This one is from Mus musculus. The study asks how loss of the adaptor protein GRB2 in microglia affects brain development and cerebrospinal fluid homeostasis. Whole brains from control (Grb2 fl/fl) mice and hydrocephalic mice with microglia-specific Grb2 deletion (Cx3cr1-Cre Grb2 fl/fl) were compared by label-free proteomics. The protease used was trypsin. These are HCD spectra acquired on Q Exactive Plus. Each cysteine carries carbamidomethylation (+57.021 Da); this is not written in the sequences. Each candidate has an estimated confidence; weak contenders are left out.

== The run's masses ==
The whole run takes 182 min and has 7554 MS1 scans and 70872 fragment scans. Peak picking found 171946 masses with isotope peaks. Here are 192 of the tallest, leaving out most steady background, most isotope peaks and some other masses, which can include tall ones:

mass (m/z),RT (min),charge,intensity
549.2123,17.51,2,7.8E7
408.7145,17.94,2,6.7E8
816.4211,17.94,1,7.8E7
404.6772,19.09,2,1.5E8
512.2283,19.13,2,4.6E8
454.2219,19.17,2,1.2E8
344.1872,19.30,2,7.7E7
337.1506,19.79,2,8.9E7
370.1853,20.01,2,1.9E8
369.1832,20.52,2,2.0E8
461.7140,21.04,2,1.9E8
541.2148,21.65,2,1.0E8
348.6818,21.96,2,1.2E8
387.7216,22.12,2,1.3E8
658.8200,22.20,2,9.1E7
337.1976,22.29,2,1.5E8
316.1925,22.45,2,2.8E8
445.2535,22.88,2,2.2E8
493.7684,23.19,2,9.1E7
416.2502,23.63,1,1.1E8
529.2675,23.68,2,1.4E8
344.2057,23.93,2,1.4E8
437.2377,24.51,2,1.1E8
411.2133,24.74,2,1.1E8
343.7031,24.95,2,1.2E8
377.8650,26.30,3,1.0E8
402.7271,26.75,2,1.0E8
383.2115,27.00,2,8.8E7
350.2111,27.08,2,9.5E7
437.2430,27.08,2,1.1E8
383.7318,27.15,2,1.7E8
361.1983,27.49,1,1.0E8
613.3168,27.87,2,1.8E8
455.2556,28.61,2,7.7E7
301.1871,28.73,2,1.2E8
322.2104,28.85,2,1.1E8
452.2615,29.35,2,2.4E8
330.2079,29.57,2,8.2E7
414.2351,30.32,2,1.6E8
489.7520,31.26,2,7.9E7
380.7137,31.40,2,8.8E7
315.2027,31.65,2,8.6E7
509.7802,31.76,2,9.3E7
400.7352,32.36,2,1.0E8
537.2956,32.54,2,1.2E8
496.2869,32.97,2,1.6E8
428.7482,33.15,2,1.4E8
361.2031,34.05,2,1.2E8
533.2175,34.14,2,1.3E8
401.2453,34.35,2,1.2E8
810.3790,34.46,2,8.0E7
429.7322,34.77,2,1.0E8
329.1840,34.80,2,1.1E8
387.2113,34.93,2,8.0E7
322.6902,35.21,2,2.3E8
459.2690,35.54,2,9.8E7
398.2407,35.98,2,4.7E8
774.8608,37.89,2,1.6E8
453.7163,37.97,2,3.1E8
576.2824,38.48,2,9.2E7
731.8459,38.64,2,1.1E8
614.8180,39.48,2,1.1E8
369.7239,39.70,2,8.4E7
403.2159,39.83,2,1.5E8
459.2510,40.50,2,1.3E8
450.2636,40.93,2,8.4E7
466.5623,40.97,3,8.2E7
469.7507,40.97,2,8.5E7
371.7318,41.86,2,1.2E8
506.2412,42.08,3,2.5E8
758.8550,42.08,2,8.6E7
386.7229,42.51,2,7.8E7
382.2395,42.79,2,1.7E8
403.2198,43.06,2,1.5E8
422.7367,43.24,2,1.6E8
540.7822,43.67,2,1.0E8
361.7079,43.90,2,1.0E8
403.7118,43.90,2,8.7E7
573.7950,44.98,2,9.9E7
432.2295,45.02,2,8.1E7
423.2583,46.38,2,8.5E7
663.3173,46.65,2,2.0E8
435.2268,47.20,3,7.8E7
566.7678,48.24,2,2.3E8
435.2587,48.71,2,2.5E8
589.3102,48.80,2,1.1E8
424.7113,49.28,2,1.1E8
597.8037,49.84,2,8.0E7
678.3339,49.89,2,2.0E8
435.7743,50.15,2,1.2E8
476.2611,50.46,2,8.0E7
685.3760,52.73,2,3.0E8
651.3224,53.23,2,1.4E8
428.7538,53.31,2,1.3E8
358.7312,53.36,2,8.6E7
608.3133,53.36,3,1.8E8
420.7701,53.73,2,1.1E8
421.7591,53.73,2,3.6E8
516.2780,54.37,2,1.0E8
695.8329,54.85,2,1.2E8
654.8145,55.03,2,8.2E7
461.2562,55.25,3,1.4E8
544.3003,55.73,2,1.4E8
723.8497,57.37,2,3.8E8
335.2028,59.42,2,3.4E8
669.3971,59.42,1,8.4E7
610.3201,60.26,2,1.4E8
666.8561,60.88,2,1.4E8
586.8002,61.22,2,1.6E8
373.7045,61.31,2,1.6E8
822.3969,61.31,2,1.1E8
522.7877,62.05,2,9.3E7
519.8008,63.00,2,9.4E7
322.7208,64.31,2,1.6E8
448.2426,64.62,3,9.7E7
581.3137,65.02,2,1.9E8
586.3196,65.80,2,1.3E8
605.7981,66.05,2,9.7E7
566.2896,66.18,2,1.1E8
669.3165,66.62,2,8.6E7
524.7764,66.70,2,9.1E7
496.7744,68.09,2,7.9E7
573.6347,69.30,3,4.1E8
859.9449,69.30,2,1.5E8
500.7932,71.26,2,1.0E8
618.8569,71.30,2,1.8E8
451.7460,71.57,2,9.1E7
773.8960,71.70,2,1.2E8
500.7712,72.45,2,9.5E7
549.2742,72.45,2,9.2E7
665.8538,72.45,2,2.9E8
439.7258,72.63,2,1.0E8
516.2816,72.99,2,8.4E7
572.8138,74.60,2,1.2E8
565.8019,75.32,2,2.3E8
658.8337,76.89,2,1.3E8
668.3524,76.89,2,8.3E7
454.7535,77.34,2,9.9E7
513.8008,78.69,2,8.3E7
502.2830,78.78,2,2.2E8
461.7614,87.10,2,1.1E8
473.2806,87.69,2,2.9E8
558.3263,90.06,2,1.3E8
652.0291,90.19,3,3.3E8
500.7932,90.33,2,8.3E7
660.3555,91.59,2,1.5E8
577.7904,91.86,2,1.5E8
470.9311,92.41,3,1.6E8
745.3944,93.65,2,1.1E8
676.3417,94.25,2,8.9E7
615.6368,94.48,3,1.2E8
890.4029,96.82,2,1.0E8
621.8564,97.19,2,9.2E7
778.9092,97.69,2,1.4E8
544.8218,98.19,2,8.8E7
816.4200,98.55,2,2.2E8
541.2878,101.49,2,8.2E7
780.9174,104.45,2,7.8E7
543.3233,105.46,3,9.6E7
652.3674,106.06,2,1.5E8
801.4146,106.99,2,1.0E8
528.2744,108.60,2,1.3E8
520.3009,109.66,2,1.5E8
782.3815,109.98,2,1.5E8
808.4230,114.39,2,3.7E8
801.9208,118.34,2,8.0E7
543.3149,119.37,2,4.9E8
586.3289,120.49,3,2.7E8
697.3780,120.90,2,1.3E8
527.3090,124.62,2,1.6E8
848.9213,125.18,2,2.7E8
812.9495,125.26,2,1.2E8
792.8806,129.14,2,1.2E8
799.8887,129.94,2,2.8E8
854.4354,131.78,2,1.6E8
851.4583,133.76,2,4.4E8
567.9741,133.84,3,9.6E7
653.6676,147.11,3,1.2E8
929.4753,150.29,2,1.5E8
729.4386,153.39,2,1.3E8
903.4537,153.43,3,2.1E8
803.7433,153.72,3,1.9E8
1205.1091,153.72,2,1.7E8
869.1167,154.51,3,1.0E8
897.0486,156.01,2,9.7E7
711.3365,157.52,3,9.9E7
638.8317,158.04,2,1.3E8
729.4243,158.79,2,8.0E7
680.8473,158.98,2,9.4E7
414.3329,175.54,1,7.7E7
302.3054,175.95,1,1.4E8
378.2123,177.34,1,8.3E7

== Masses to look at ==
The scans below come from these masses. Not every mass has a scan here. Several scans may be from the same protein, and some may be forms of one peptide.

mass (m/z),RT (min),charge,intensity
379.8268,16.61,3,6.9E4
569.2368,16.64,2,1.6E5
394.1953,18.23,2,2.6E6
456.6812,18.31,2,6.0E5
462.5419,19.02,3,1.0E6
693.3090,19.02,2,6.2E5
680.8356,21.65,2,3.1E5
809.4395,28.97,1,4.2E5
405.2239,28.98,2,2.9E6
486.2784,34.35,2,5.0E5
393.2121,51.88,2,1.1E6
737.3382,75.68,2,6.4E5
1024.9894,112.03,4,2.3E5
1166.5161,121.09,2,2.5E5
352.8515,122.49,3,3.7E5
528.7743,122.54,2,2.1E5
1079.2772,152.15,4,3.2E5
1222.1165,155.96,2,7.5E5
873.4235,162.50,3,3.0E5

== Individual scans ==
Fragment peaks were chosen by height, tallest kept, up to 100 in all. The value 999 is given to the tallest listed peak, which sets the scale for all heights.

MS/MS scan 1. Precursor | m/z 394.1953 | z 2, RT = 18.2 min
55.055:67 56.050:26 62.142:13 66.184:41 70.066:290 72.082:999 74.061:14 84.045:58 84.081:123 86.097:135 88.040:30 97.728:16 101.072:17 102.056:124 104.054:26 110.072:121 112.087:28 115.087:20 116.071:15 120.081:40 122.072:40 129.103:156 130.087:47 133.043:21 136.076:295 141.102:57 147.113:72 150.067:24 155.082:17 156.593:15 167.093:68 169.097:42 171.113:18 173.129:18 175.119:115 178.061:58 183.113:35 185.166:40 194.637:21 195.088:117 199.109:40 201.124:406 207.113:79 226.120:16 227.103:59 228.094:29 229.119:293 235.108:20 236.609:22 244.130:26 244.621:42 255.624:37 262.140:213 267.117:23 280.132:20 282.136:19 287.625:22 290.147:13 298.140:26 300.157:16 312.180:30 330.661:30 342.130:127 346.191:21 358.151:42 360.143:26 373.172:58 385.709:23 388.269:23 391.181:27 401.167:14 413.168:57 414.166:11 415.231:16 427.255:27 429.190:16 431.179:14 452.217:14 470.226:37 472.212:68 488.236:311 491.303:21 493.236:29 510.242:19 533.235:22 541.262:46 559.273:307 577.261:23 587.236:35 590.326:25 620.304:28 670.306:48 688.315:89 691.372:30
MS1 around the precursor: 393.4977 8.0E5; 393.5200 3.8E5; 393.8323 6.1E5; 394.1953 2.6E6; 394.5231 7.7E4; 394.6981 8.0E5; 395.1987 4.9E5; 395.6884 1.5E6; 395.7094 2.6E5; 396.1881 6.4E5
Ions assigned: 147.113: y1; 262.140: y2; 391.181: y3; 488.236: y4; 244.621: y4^2; 559.273: y5; 688.315: y6; 229.119: b2; 300.157: b3; 129.103: y1-H2O; 130.087: y1-NH3; 244.130: y2-H2O; 373.172: y3-H2O; 470.226: y4-H2O; 541.262: y5-H2O; 670.306: y6-H2O; 201.124: a2; 141.102: internal-AP-CO; 169.097: internal-AP; 199.109: internal-PE-CO; 227.103: internal-PE; 280.132: internal-EAP-H2O; 298.140: internal-EAP; 342.130: internal-PED; 413.168: internal-APED; 70.066: Imm-P; 72.082: Imm-V; 84.045: Imm-E-H2O; 84.081: Imm-K-NH3; 88.040: Imm-D; 102.056: Imm-E
What it could be:
1) VEAPEDK, probability 0.99

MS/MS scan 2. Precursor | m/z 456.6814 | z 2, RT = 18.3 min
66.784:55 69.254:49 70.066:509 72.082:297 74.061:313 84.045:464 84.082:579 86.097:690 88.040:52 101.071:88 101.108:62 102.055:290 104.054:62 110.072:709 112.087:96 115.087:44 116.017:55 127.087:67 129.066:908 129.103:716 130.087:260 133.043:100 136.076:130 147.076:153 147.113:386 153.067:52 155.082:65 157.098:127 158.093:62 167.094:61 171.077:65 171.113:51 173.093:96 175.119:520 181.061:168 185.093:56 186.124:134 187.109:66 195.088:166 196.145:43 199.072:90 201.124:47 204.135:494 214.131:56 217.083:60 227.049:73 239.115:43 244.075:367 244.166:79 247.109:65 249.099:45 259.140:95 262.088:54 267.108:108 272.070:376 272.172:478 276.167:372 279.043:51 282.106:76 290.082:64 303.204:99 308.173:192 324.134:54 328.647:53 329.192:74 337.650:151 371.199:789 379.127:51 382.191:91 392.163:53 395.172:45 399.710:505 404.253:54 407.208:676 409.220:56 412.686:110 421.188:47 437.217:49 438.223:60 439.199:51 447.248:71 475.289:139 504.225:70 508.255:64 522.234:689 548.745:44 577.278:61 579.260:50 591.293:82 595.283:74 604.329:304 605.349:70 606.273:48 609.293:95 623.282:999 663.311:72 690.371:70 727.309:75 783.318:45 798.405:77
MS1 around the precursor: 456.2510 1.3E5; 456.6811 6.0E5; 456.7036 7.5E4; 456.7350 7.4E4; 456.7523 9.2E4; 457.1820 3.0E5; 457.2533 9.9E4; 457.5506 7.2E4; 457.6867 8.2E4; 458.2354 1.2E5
Ions assigned: 175.119: y1; 276.167: y2; 407.208: y3; 522.234: y4; 623.282: y5; 783.318: y6; 392.163: y6^2; 290.082: b2; 158.093: y1-NH3; 259.140: y2-NH3; 504.225: y4-H2O; 272.070: b2-H2O; 102.055: a1; 262.088: a2; 74.061: Imm-T; 84.045: Imm-E-H2O; 88.040: Imm-D; 104.054: Imm-M; 112.087: Imm-R-NH3; 133.043: Imm-C(cam)
What it could be:
1) ECTDMTR, probability 0.99
Probable second peptide in the scan: LGHEATVGK (2+), giving 147.113: y1; 171.113: b2; 204.135: y2; 303.204: y3; 308.173: b3; 404.253: y4; 437.217: b4; 475.289: y5; 508.255: b5; 604.329: y6

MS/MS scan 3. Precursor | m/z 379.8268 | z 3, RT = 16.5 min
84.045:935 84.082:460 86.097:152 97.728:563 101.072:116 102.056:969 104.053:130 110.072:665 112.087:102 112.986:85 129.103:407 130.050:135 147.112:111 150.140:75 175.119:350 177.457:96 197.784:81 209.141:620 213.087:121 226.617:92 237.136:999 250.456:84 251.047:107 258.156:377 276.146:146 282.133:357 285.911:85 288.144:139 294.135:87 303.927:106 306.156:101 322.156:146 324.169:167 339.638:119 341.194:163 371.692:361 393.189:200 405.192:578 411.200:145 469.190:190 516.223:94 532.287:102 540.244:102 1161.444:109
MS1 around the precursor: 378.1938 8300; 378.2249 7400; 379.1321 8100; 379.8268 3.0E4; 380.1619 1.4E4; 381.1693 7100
Ions assigned: 175.119: y1; 322.156: y2; 469.190: y3; 237.136: b2; 324.169: b3; 411.200: b4; 540.244: b5; 258.156: y2-CH4SO; 405.192: y3-CH4SO; 306.156: b3-H2O; 393.189: b4-H2O; 209.141: a2; 84.045: Imm-E-H2O; 102.056: Imm-E; 104.053: Imm-M; 110.072: Imm-H; 112.087: Imm-R-NH3
What it could be:
1) HVSSEEM(+15.99)M(+15.99)R, probability 0.99

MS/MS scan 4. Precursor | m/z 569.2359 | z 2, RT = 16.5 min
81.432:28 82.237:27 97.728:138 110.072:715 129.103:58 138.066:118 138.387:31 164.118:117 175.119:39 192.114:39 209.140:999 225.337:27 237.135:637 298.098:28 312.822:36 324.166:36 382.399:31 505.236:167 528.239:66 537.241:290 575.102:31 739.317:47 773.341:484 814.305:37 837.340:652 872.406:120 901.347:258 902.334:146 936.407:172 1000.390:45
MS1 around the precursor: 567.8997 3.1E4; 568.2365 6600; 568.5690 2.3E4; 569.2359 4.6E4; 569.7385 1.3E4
The same neutral mass as scan 3, at another charge and at about the same time. Recurring here: scan 3's b2, b3 and y1.
Ions assigned: 175.119: y1; 814.305: y6; 901.347: y7; 1000.390: y8; 237.135: b2; 324.166: b3; 837.340: y7-CH4SO; 936.407: y8-CH4SO; 209.140: a2; 537.241: prec-CH4SO^2; 110.072: Imm-H
What it could be:
1) HVSSEEM(+15.99)M(+15.99)R, probability 0.99

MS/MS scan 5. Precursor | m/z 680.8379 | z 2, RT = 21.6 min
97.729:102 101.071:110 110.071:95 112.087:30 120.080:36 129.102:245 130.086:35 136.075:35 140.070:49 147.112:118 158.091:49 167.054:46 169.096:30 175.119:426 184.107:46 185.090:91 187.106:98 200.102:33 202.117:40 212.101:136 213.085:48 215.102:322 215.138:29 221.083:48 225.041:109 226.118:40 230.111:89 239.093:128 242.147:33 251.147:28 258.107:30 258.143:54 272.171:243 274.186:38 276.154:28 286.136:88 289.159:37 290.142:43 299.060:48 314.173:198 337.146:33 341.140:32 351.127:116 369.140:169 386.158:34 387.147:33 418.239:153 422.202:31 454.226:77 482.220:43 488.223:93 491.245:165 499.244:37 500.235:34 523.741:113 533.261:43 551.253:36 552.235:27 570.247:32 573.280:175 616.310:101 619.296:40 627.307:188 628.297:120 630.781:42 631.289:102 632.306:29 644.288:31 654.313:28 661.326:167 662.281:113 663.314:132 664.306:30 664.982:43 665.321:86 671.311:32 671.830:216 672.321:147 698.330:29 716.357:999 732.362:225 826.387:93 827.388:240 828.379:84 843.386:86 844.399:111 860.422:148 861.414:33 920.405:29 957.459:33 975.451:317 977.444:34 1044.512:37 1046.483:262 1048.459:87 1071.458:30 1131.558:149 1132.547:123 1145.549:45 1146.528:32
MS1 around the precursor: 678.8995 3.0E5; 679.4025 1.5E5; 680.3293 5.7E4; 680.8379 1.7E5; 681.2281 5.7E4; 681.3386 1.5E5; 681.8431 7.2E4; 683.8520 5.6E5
Ions assigned: 147.112: y1; 276.154: y2; 491.245: y4; 619.296: y5; 716.357: y6; 844.399: y7; 1044.512: y9; 1131.558: y10; 230.111: b2; 957.459: b9; 129.102: y1-H2O; 130.086: y1-NH3; 258.143: y2-H2O; 698.330: y6-H2O; 826.387: y7-H2O; 827.388: y7-NH3; 212.101: b2-H2O; 213.085: b2-NH3; 386.158: b4-H2O; 387.147: b4-NH3; 499.244: b5-H2O; 500.235: b5-NH3; 627.307: b6-H2O; 628.297: b6-NH3; 101.071: a1; 202.117: a2; 671.830: prec-H2O^2; 672.321: prec-NH3^2; 570.247: internal-PQSQE
What it could be:
1) QTSSLQPQSQEK, probability 0.99

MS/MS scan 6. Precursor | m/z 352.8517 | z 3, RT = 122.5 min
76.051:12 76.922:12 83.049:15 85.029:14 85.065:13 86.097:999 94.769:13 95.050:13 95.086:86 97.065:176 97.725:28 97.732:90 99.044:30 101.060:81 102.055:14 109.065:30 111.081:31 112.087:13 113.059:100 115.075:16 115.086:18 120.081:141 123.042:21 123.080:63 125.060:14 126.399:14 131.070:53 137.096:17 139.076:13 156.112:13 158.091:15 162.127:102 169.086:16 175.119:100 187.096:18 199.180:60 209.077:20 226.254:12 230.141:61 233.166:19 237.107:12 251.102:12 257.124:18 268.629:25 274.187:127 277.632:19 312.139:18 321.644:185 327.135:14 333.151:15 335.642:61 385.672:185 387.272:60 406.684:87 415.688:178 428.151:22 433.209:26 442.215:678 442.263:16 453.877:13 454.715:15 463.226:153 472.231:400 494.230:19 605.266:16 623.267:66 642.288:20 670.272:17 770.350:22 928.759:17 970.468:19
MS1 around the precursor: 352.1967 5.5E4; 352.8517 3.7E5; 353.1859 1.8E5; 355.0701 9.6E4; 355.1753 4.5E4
Ions assigned: 175.119: y1; 274.187: y2; 387.272: y3; 277.632: y4^2; 415.688: y6^2; 472.231: y7^2; 670.272: b5; 158.091: y1-NH3; 268.629: y4-H2O^2; 333.151: y5-H2O^2; 406.684: y6-H2O^2; 463.226: y7-H2O^2; 199.180: a2; 86.097: Imm-L/I; 102.055: Imm-E; 112.087: Imm-R-NH3; 120.081: Imm-F
What it could be:
1) LLFEELVR plus a calcium ion in place of two protons (+37.947 Da), site not determined, probability 0.90

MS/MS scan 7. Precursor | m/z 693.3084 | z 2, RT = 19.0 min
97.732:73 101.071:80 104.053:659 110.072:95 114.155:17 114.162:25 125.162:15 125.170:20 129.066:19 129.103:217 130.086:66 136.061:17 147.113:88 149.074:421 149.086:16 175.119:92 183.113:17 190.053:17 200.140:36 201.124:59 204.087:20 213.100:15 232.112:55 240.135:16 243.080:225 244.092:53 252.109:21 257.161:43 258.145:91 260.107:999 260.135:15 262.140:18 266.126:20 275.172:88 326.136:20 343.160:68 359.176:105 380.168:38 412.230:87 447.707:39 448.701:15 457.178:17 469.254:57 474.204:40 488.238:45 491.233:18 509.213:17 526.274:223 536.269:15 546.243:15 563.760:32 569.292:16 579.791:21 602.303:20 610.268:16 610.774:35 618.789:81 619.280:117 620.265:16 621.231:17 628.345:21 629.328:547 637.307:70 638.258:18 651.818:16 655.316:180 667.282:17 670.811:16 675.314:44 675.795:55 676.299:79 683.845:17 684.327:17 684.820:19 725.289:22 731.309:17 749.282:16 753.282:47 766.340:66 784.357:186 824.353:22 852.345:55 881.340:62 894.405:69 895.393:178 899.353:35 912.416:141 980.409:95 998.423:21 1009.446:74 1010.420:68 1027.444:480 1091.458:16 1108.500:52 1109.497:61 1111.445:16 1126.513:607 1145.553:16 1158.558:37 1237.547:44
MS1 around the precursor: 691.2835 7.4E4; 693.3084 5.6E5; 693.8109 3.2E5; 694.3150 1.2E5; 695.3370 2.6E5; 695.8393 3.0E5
Ions assigned: 147.113: y1; 275.172: y2; 412.230: y3; 469.254: y4; 526.274: y5; 655.316: y6; 784.357: y7; 912.416: y8; 1027.444: y9; 1126.513: y10; 563.760: y10^2; 260.107: b2; 359.176: b3; 474.204: b4; 731.309: b6; 1111.445: b10; 129.103: y1-H2O; 130.086: y1-NH3; 257.161: y2-H2O; 258.145: y2-NH3; 637.307: y6-H2O; 766.340: y7-H2O; 894.405: y8-H2O; 895.393: y8-NH3; 447.707: y8-H2O^2; 1010.420: y9-NH3; 1108.500: y10-H2O; 1109.497: y10-NH3; 1237.547: y11-NH3; 618.789: y11-H2O^2; 619.280: y11-NH3^2; 243.080: b2-NH3; 457.178: b4-NH3; 899.353: b8-H2O; 232.112: a2; 244.092: internal-DQ; 252.109: internal-GGH; 266.126: internal-HQ; 343.160: internal-QVD; 380.168: internal-GGHQ; 101.071: Imm-Q; 104.053: Imm-M; 110.072: Imm-H
What it could be:
1) MQVDQEEGGHQK, probability 0.99

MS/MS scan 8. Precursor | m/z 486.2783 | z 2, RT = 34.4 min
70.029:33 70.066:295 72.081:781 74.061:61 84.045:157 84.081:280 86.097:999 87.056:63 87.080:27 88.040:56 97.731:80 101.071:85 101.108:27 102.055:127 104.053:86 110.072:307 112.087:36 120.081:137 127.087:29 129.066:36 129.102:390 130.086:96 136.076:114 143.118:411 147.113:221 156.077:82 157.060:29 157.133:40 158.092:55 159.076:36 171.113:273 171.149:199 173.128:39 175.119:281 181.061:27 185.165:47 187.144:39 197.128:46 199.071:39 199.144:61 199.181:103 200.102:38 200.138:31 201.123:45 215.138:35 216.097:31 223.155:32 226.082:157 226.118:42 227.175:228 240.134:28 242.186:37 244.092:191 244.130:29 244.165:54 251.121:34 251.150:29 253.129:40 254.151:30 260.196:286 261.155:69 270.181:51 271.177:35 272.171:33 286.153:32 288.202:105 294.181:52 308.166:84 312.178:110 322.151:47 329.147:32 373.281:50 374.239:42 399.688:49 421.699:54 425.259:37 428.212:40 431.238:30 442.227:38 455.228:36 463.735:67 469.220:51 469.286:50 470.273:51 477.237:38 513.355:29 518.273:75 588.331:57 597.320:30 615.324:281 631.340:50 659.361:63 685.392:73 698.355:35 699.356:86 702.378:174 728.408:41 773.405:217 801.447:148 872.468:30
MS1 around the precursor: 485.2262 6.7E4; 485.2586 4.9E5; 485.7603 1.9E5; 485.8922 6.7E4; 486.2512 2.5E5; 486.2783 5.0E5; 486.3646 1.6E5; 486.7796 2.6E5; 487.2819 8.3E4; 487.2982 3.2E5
Ions assigned: 147.113: y1; 261.155: y2; 374.239: y3; 631.340: y5; 702.378: y6; 801.447: y7; 171.113: b2; 270.181: b3; 129.102: y1-H2O; 130.086: y1-NH3; 244.130: y2-NH3; 143.118: a2; 242.186: a3; 329.147: internal-AQE; 428.212: internal-VAQE; 442.227: internal-AQEL; 72.081: Imm-V; 84.045: Imm-E-H2O; 84.081: Imm-K-NH3; 86.097: Imm-L/I; 87.056: Imm-N; 101.071: Imm-Q; 101.108: Imm-K; 102.055: Imm-E
What it could be:
1) AVVAQELNK, probability 0.98
Probable second peptide in the scan: ENLPSHFK (2+), giving 244.092: b2; 294.181: y2; 431.238: y3; 518.273: y4; 615.324: y5; 728.408: y6

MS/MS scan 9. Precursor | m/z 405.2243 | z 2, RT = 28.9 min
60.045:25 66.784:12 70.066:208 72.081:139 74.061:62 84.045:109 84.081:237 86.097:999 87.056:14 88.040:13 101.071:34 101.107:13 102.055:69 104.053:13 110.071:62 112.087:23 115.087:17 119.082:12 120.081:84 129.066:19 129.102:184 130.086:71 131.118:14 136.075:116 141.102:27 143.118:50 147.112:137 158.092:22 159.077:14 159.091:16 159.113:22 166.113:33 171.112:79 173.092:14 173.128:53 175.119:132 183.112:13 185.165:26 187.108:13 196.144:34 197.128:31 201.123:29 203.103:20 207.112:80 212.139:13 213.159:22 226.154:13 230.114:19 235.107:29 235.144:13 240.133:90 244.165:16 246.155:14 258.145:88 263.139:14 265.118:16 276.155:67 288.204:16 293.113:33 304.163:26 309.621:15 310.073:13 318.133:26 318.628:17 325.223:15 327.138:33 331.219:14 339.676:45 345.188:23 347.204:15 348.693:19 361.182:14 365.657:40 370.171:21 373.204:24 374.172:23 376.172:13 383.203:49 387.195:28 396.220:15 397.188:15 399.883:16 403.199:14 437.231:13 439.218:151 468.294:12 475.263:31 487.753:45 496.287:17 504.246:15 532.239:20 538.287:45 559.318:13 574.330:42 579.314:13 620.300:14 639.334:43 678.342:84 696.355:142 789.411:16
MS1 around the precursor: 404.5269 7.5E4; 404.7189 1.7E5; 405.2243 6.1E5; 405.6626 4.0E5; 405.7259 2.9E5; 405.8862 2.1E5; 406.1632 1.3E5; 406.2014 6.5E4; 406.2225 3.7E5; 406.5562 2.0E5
Ions assigned: 147.112: y1; 276.155: y2; 439.218: y3; 538.287: y4; 639.334: y5; 696.355: y6; 171.112: b2; 129.102: y1-H2O; 130.086: y1-NH3; 258.145: y2-H2O; 678.342: y6-H2O; 339.676: y6-H2O^2; 143.118: a2; 244.165: a3; 396.220: prec-H2O^2; 159.077: internal-GT; 173.128: internal-TV-CO; 183.112: internal-TV-H2O; 201.123: internal-TV; 235.144: internal-VY-CO; 263.139: internal-VY; 265.118: internal-YE-CO; 293.113: internal-YE; 72.081: Imm-V; 74.061: Imm-T; 84.045: Imm-E-H2O; 84.081: Imm-K-NH3; 86.097: Imm-L/I; 101.107: Imm-K; 102.055: Imm-E; 136.075: Imm-Y
What it could be:
1) LGTVYEK, probability 0.99

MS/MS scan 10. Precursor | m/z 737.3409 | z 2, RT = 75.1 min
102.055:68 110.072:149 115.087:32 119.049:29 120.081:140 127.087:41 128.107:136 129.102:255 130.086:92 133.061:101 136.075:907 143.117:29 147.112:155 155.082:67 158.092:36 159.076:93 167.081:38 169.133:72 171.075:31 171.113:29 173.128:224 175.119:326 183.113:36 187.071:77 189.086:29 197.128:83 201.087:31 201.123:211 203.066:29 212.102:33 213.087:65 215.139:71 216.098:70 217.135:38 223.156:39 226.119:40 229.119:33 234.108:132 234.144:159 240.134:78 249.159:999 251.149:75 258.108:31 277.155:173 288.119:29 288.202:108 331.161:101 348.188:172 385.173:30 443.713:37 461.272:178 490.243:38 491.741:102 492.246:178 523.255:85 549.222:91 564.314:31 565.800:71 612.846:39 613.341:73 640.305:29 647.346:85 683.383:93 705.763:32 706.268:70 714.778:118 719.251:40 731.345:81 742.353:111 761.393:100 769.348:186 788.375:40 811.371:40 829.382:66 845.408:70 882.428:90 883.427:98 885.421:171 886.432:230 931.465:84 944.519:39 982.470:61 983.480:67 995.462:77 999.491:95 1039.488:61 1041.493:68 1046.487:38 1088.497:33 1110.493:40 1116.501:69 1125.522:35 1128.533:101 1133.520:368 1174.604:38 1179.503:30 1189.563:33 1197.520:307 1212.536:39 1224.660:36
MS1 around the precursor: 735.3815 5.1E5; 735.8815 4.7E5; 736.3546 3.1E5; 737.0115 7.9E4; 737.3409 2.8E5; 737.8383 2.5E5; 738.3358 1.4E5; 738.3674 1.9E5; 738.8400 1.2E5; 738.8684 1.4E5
Ions assigned: 147.112: y1; 234.144: y2; 348.188: y3; 461.272: y4; 647.346: y5; 761.393: y6; 995.462: y8; 1110.493: y9; 1197.520: y10; 277.155: b2; 129.102: y1-H2O; 130.086: y1-NH3; 331.161: y3-NH3; 931.465: y8-CH4SO; 1046.487: y9-CH4SO; 1133.520: y10-CH4SO; 1179.503: y10-H2O; 249.159: a2; 136.075: Imm-Y
What it could be:
1) YISDSM(+15.99)NWLNSK, probability 0.99

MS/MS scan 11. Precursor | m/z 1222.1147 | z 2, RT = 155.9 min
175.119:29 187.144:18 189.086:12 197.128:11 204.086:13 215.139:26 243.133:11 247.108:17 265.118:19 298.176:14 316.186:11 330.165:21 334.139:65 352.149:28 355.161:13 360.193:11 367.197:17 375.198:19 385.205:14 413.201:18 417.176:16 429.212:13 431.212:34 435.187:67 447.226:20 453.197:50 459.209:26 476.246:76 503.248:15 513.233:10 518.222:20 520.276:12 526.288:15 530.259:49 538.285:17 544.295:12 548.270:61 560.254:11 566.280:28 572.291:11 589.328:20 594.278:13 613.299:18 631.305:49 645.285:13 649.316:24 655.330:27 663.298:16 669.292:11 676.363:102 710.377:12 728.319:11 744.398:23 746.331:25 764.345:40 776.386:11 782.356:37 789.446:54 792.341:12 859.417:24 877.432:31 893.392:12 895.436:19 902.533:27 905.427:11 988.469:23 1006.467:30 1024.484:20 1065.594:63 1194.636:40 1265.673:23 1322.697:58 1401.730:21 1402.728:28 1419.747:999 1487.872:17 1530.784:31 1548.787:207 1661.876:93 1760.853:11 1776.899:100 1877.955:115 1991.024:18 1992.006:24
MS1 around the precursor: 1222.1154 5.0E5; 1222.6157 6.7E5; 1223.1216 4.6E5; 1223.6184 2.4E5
Ions assigned: 175.119: y1; 375.198: y3; 476.246: y4; 589.328: y5; 676.363: y6; 789.446: y7; 902.533: y8; 1065.594: y9; 1194.636: y10; 1265.673: y11; 1322.697: y12; 1419.747: y13; 710.377: y13^2; 1548.787: y14; 1661.876: y15; 1776.899: y16; 1877.955: y17; 1991.024: y18; 189.086: b2; 352.149: b3; 453.197: b4; 566.280: b5; 782.356: b7; 895.436: b8; 1024.484: b9; 1401.730: y13-H2O; 1402.728: y13-NH3; 1530.784: y14-H2O; 334.139: b3-H2O; 435.187: b4-H2O; 548.270: b5-H2O; 649.316: b6-H2O; 764.345: b7-H2O; 877.432: b8-H2O; 1006.467: b9-H2O; 538.285: a5; 187.144: internal-TL-CO; 197.128: internal-TL-H2O; 215.139: internal-TL; 243.133: internal-LE; 247.108: internal-YT-H2O; 265.118: internal-YT; 298.176: internal-TLT-H2O; 316.186: internal-TLT; 330.165: internal-LTD; 355.161: internal-EPGA; 431.212: internal-TLTD; 459.209: internal-TDLE; 518.222: internal-PGAEY; 631.305: internal-PGAEYI
What it could be:
1) TSYTLTDLEPGAEYIISITAER, probability 0.99

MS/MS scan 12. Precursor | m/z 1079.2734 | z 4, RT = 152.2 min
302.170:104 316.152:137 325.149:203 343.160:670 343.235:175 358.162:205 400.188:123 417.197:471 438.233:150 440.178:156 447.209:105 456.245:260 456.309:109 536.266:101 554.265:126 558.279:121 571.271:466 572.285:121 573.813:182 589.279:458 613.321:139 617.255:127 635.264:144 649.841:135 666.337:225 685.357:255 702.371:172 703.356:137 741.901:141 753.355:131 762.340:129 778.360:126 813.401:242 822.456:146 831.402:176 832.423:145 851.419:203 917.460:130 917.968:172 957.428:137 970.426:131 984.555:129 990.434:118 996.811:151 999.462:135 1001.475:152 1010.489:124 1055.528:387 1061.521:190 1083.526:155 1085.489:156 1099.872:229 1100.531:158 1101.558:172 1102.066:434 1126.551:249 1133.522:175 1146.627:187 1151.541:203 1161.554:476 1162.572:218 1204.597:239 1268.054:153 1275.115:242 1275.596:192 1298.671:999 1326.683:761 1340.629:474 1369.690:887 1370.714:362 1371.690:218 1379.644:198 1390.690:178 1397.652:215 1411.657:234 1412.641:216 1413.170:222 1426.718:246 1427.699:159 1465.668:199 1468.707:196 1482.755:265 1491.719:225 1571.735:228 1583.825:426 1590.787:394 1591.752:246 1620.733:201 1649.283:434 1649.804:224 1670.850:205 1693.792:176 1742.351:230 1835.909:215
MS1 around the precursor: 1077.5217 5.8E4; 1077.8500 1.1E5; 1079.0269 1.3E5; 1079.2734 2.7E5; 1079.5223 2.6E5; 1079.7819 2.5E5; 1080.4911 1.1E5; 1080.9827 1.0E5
Ions assigned: 343.235: y3; 456.309: y4; 984.555: y8; 1298.671: y11; 649.841: y11^2; 1369.690: y12; 685.357: y12^2; 741.901: y13^2; 1583.825: y14; 1670.850: y15; 917.460: y16^2; 1326.683: y23^2; 1426.718: y25^2; 1591.752: y28^2; 1061.521: y28^3; 1649.283: y29^2; 1099.872: y29^3; 1742.351: y30^2; 589.279: b6; 702.371: b7; 831.402: b8; 1482.755: y26-NH3^2; 343.160: b4-H2O; 456.245: b5-H2O; 571.271: b6-H2O; 813.401: b8-H2O; 999.462: b9-H2O; 302.170: internal-TSL; 316.152: internal-SLD; 358.162: internal-DLE; 417.197: internal-TSLD; 917.968: y16^2 isotope
What it could be:
1) TATSLDLEWDNSEAEAQ(+0.98)EYKVVYSTLAGEQYHEVLVPK, probability 0.50
2) TATSLDLEWDN(+0.98)SEAEAQEYKVVYSTLAGEQYHEVLVPK, probability 0.20
3) TATSLDLEWDNSEAEAQEYKVVYSTLAGEQYHEVLVPK at M+1, probability 0.10

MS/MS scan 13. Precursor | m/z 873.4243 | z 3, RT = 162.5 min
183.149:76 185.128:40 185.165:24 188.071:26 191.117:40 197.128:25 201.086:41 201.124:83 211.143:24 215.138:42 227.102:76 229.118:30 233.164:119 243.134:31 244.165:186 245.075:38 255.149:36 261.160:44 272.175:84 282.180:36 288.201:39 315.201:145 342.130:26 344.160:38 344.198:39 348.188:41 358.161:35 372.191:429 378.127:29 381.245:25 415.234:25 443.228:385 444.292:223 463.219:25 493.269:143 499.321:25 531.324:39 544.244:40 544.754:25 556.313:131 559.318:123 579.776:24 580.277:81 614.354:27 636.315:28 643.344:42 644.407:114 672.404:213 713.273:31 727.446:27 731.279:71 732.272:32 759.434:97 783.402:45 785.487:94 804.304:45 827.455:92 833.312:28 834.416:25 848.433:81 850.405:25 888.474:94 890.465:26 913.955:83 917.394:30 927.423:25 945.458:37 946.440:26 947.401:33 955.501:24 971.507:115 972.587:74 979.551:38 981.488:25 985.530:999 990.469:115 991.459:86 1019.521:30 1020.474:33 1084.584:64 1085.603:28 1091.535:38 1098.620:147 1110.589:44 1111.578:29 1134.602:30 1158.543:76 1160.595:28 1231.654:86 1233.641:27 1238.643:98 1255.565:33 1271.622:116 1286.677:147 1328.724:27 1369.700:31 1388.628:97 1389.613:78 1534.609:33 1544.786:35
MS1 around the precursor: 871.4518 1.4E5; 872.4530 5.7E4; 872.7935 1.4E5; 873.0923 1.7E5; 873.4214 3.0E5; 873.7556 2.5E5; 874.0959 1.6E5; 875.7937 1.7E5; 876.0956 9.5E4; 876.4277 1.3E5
Ions assigned: 288.201: y2; 444.292: y4; 559.318: y5; 672.404: y6; 785.487: y7; 1328.724: y12; 1544.786: y14; 731.279: b7; 927.423: b9; 1534.609: b14; 971.507: y18-NH3^2; 713.273: b7-H2O
What it could be:
1) EEGSEQAPVM(+15.99)SEDELVSIIDGVLR, probability 0.90

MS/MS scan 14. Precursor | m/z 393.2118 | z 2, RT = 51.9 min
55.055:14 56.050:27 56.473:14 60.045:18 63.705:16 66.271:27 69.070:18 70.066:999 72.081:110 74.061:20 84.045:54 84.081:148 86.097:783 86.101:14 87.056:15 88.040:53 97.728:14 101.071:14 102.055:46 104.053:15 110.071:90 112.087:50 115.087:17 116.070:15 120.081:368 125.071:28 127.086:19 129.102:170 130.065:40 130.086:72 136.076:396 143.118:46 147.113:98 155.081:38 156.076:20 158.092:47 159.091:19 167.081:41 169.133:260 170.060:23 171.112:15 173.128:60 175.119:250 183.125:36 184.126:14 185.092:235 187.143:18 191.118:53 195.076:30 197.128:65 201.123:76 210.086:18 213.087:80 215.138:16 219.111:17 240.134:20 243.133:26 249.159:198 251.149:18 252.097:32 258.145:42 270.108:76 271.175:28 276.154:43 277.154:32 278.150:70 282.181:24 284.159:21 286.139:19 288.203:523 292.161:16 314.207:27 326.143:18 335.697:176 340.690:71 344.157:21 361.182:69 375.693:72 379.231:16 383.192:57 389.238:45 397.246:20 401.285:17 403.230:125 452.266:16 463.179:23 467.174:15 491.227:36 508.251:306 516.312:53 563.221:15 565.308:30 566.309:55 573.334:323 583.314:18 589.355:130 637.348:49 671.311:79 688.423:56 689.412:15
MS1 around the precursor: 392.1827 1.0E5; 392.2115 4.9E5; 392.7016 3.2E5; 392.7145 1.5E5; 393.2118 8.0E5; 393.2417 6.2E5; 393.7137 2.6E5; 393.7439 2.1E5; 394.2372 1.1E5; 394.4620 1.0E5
Ions assigned: 175.119: y1; 288.203: y2; 403.230: y3; 516.312: y4; 573.334: y5; 335.697: y6^2; 213.087: b2; 270.108: b3; 383.192: b4; 158.092: y1-NH3; 271.175: y2-NH3; 195.076: b2-H2O; 252.097: b3-H2O; 88.040: a1; 185.092: a2; 127.086: internal-PG-CO; 143.118: internal-GL-CO; 155.081: internal-PG; 171.112: internal-GL; 286.139: internal-GLD; 70.066: Imm-P; 86.097: Imm-L/I; 112.087: Imm-R-NH3
What it could be:
1) DPGLDLR, probability 0.99

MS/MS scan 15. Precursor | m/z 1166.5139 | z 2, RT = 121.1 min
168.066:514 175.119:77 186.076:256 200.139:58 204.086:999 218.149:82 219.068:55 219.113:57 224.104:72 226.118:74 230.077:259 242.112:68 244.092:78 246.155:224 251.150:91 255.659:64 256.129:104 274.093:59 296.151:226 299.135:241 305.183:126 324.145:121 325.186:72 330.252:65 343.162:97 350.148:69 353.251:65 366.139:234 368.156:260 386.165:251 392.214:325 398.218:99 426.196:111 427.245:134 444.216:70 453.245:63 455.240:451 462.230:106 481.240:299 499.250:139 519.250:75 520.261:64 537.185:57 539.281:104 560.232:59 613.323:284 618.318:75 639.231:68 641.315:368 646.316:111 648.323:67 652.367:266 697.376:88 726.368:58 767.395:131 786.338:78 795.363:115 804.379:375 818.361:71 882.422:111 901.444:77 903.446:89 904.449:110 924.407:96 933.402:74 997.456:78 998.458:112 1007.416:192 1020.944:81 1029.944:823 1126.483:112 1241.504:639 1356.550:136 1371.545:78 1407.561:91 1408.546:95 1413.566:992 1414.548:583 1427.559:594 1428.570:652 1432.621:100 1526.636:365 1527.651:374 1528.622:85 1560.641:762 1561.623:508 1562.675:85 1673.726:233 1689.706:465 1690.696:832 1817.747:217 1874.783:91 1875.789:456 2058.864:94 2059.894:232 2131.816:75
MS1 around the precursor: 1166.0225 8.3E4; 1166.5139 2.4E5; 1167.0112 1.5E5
Ions assigned: 218.149: y2; 305.183: y3; 392.214: y4; 539.281: y5; 652.367: y6; 767.395: y7; 882.422: y8; 997.456: y9; 1126.483: y10; 1241.504: y11; 1356.550: y12; 1413.566: y13; 1560.641: y14; 1673.726: y15; 1817.747: y17; 1874.783: y18; 2058.864: y20; 1029.944: y20^2; 200.139: y2-H2O; 1020.944: y20-H2O^2; 256.129: b3-H2O; 901.444: b10-H2O; 224.104: internal-PSG-H2O; 242.112: internal-PSG; 299.135: internal-PSGG; 386.165: internal-PSGGS; 499.250: internal-PSGGSL
What it could be:
1) SSVPSGGSLFGDDEDDDLFSSAK, probability 0.99

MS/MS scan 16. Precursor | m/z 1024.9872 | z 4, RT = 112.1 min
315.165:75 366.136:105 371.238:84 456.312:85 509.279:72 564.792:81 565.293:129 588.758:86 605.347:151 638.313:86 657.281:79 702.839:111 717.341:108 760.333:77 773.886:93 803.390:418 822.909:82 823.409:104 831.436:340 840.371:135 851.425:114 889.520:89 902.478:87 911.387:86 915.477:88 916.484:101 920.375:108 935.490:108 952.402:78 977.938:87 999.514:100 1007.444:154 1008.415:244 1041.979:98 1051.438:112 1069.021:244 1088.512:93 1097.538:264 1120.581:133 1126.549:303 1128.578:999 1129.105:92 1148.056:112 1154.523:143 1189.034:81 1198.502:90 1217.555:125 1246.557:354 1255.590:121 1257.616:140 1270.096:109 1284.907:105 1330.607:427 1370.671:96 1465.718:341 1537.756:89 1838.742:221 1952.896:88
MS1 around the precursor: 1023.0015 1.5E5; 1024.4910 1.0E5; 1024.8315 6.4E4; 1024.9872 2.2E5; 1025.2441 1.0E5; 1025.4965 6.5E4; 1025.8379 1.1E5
Ions assigned: 803.390: y7; 916.484: y8; 1088.512: y10; 1217.555: y11; 1154.523: y21^2; 1246.557: y23^2; 1330.607: y25^2; 851.425: b18^2; 1189.034: y22-H2O^2; 657.281: internal-PGMLEE
What it could be:
1) ASSPATAPVHLTSSEPAPSPEIEEGHEAVEGDLPGMLEEK at M+1, probability 0.60

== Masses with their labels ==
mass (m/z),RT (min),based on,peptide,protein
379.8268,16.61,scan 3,HVSSEEM(+15.99)M(+15.99)R,Tceal5 (or a close relative)
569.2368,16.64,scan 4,HVSSEEM(+15.99)M(+15.99)R,Tceal5 (or a close relative)
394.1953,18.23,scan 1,VEAPEDK,Hspa4l
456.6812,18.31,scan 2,ECTDMTR,a variant or close relative of Tceal5
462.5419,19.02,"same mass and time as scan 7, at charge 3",MQVDQEEGGHQK,Hspa4l
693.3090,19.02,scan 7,MQVDQEEGGHQK,Hspa4l
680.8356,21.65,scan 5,QTSSLQPQSQEK,Washc2
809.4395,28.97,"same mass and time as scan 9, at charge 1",LGTVYEK,Hspa4l
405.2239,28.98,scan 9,LGTVYEK,Hspa4l
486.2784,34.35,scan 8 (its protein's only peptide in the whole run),AVVAQELNK,Snx19 (rests on one peptide)
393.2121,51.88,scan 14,DPGLDLR,Ester hydrolase C11orf54 homolog (Q91V76)
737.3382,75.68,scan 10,YISDSM(+15.99)NWLNSK,Hspa4l
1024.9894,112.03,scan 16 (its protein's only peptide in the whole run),ASSPATAPVHLTSSEPAPSPEIEEGHEAVEGDLPGMLEEK at M+1 (uncertain),"Snx19, if the peptide is right (rests on one peptide)"
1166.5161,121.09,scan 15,SSVPSGGSLFGDDEDDDLFSSAK,Washc2
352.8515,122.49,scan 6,LLFEELVR with a calcium ion in place of two protons (+37.947 Da) (unlocalised),a variant or close relative of Pkm
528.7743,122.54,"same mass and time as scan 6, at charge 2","LLFEELVR plus a calcium ion in place of two protons (+37.947 Da), site not determined",a variant or close relative of Pkm
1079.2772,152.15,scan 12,TATSLDLEWDNSEAEAQ(+0.98)EYKVVYSTLAGEQYHEVLVPK (uncertain),"Tnr, if the peptide is right"
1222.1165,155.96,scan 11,TSYTLTDLEPGAEYIISITAER,Tnr
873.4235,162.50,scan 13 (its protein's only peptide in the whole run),EEGSEQAPVM(+15.99)SEDELVSIIDGVLR,Mcfd2 (rests on one peptide)

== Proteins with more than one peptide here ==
- Scans 1, 7, 9 and 10: 4 peptides of Heat shock 70 kDa protein 4L (Hspa4l, P48722). These scans cover residues 528-539, 635-641, 740-751 and 793-799 of its 838 residues.
- Scans 2, 3 and 4: 2 peptides of Transcription elongation factor A protein-like 5 (Tceal5, Q8CCT4) or of its close relatives.
- Scans 5 and 15: 2 peptides of WASH complex subunit 2 (Washc2, Q6PGL7). These scans cover residues 585-596 and 866-888 of its 1334 residues.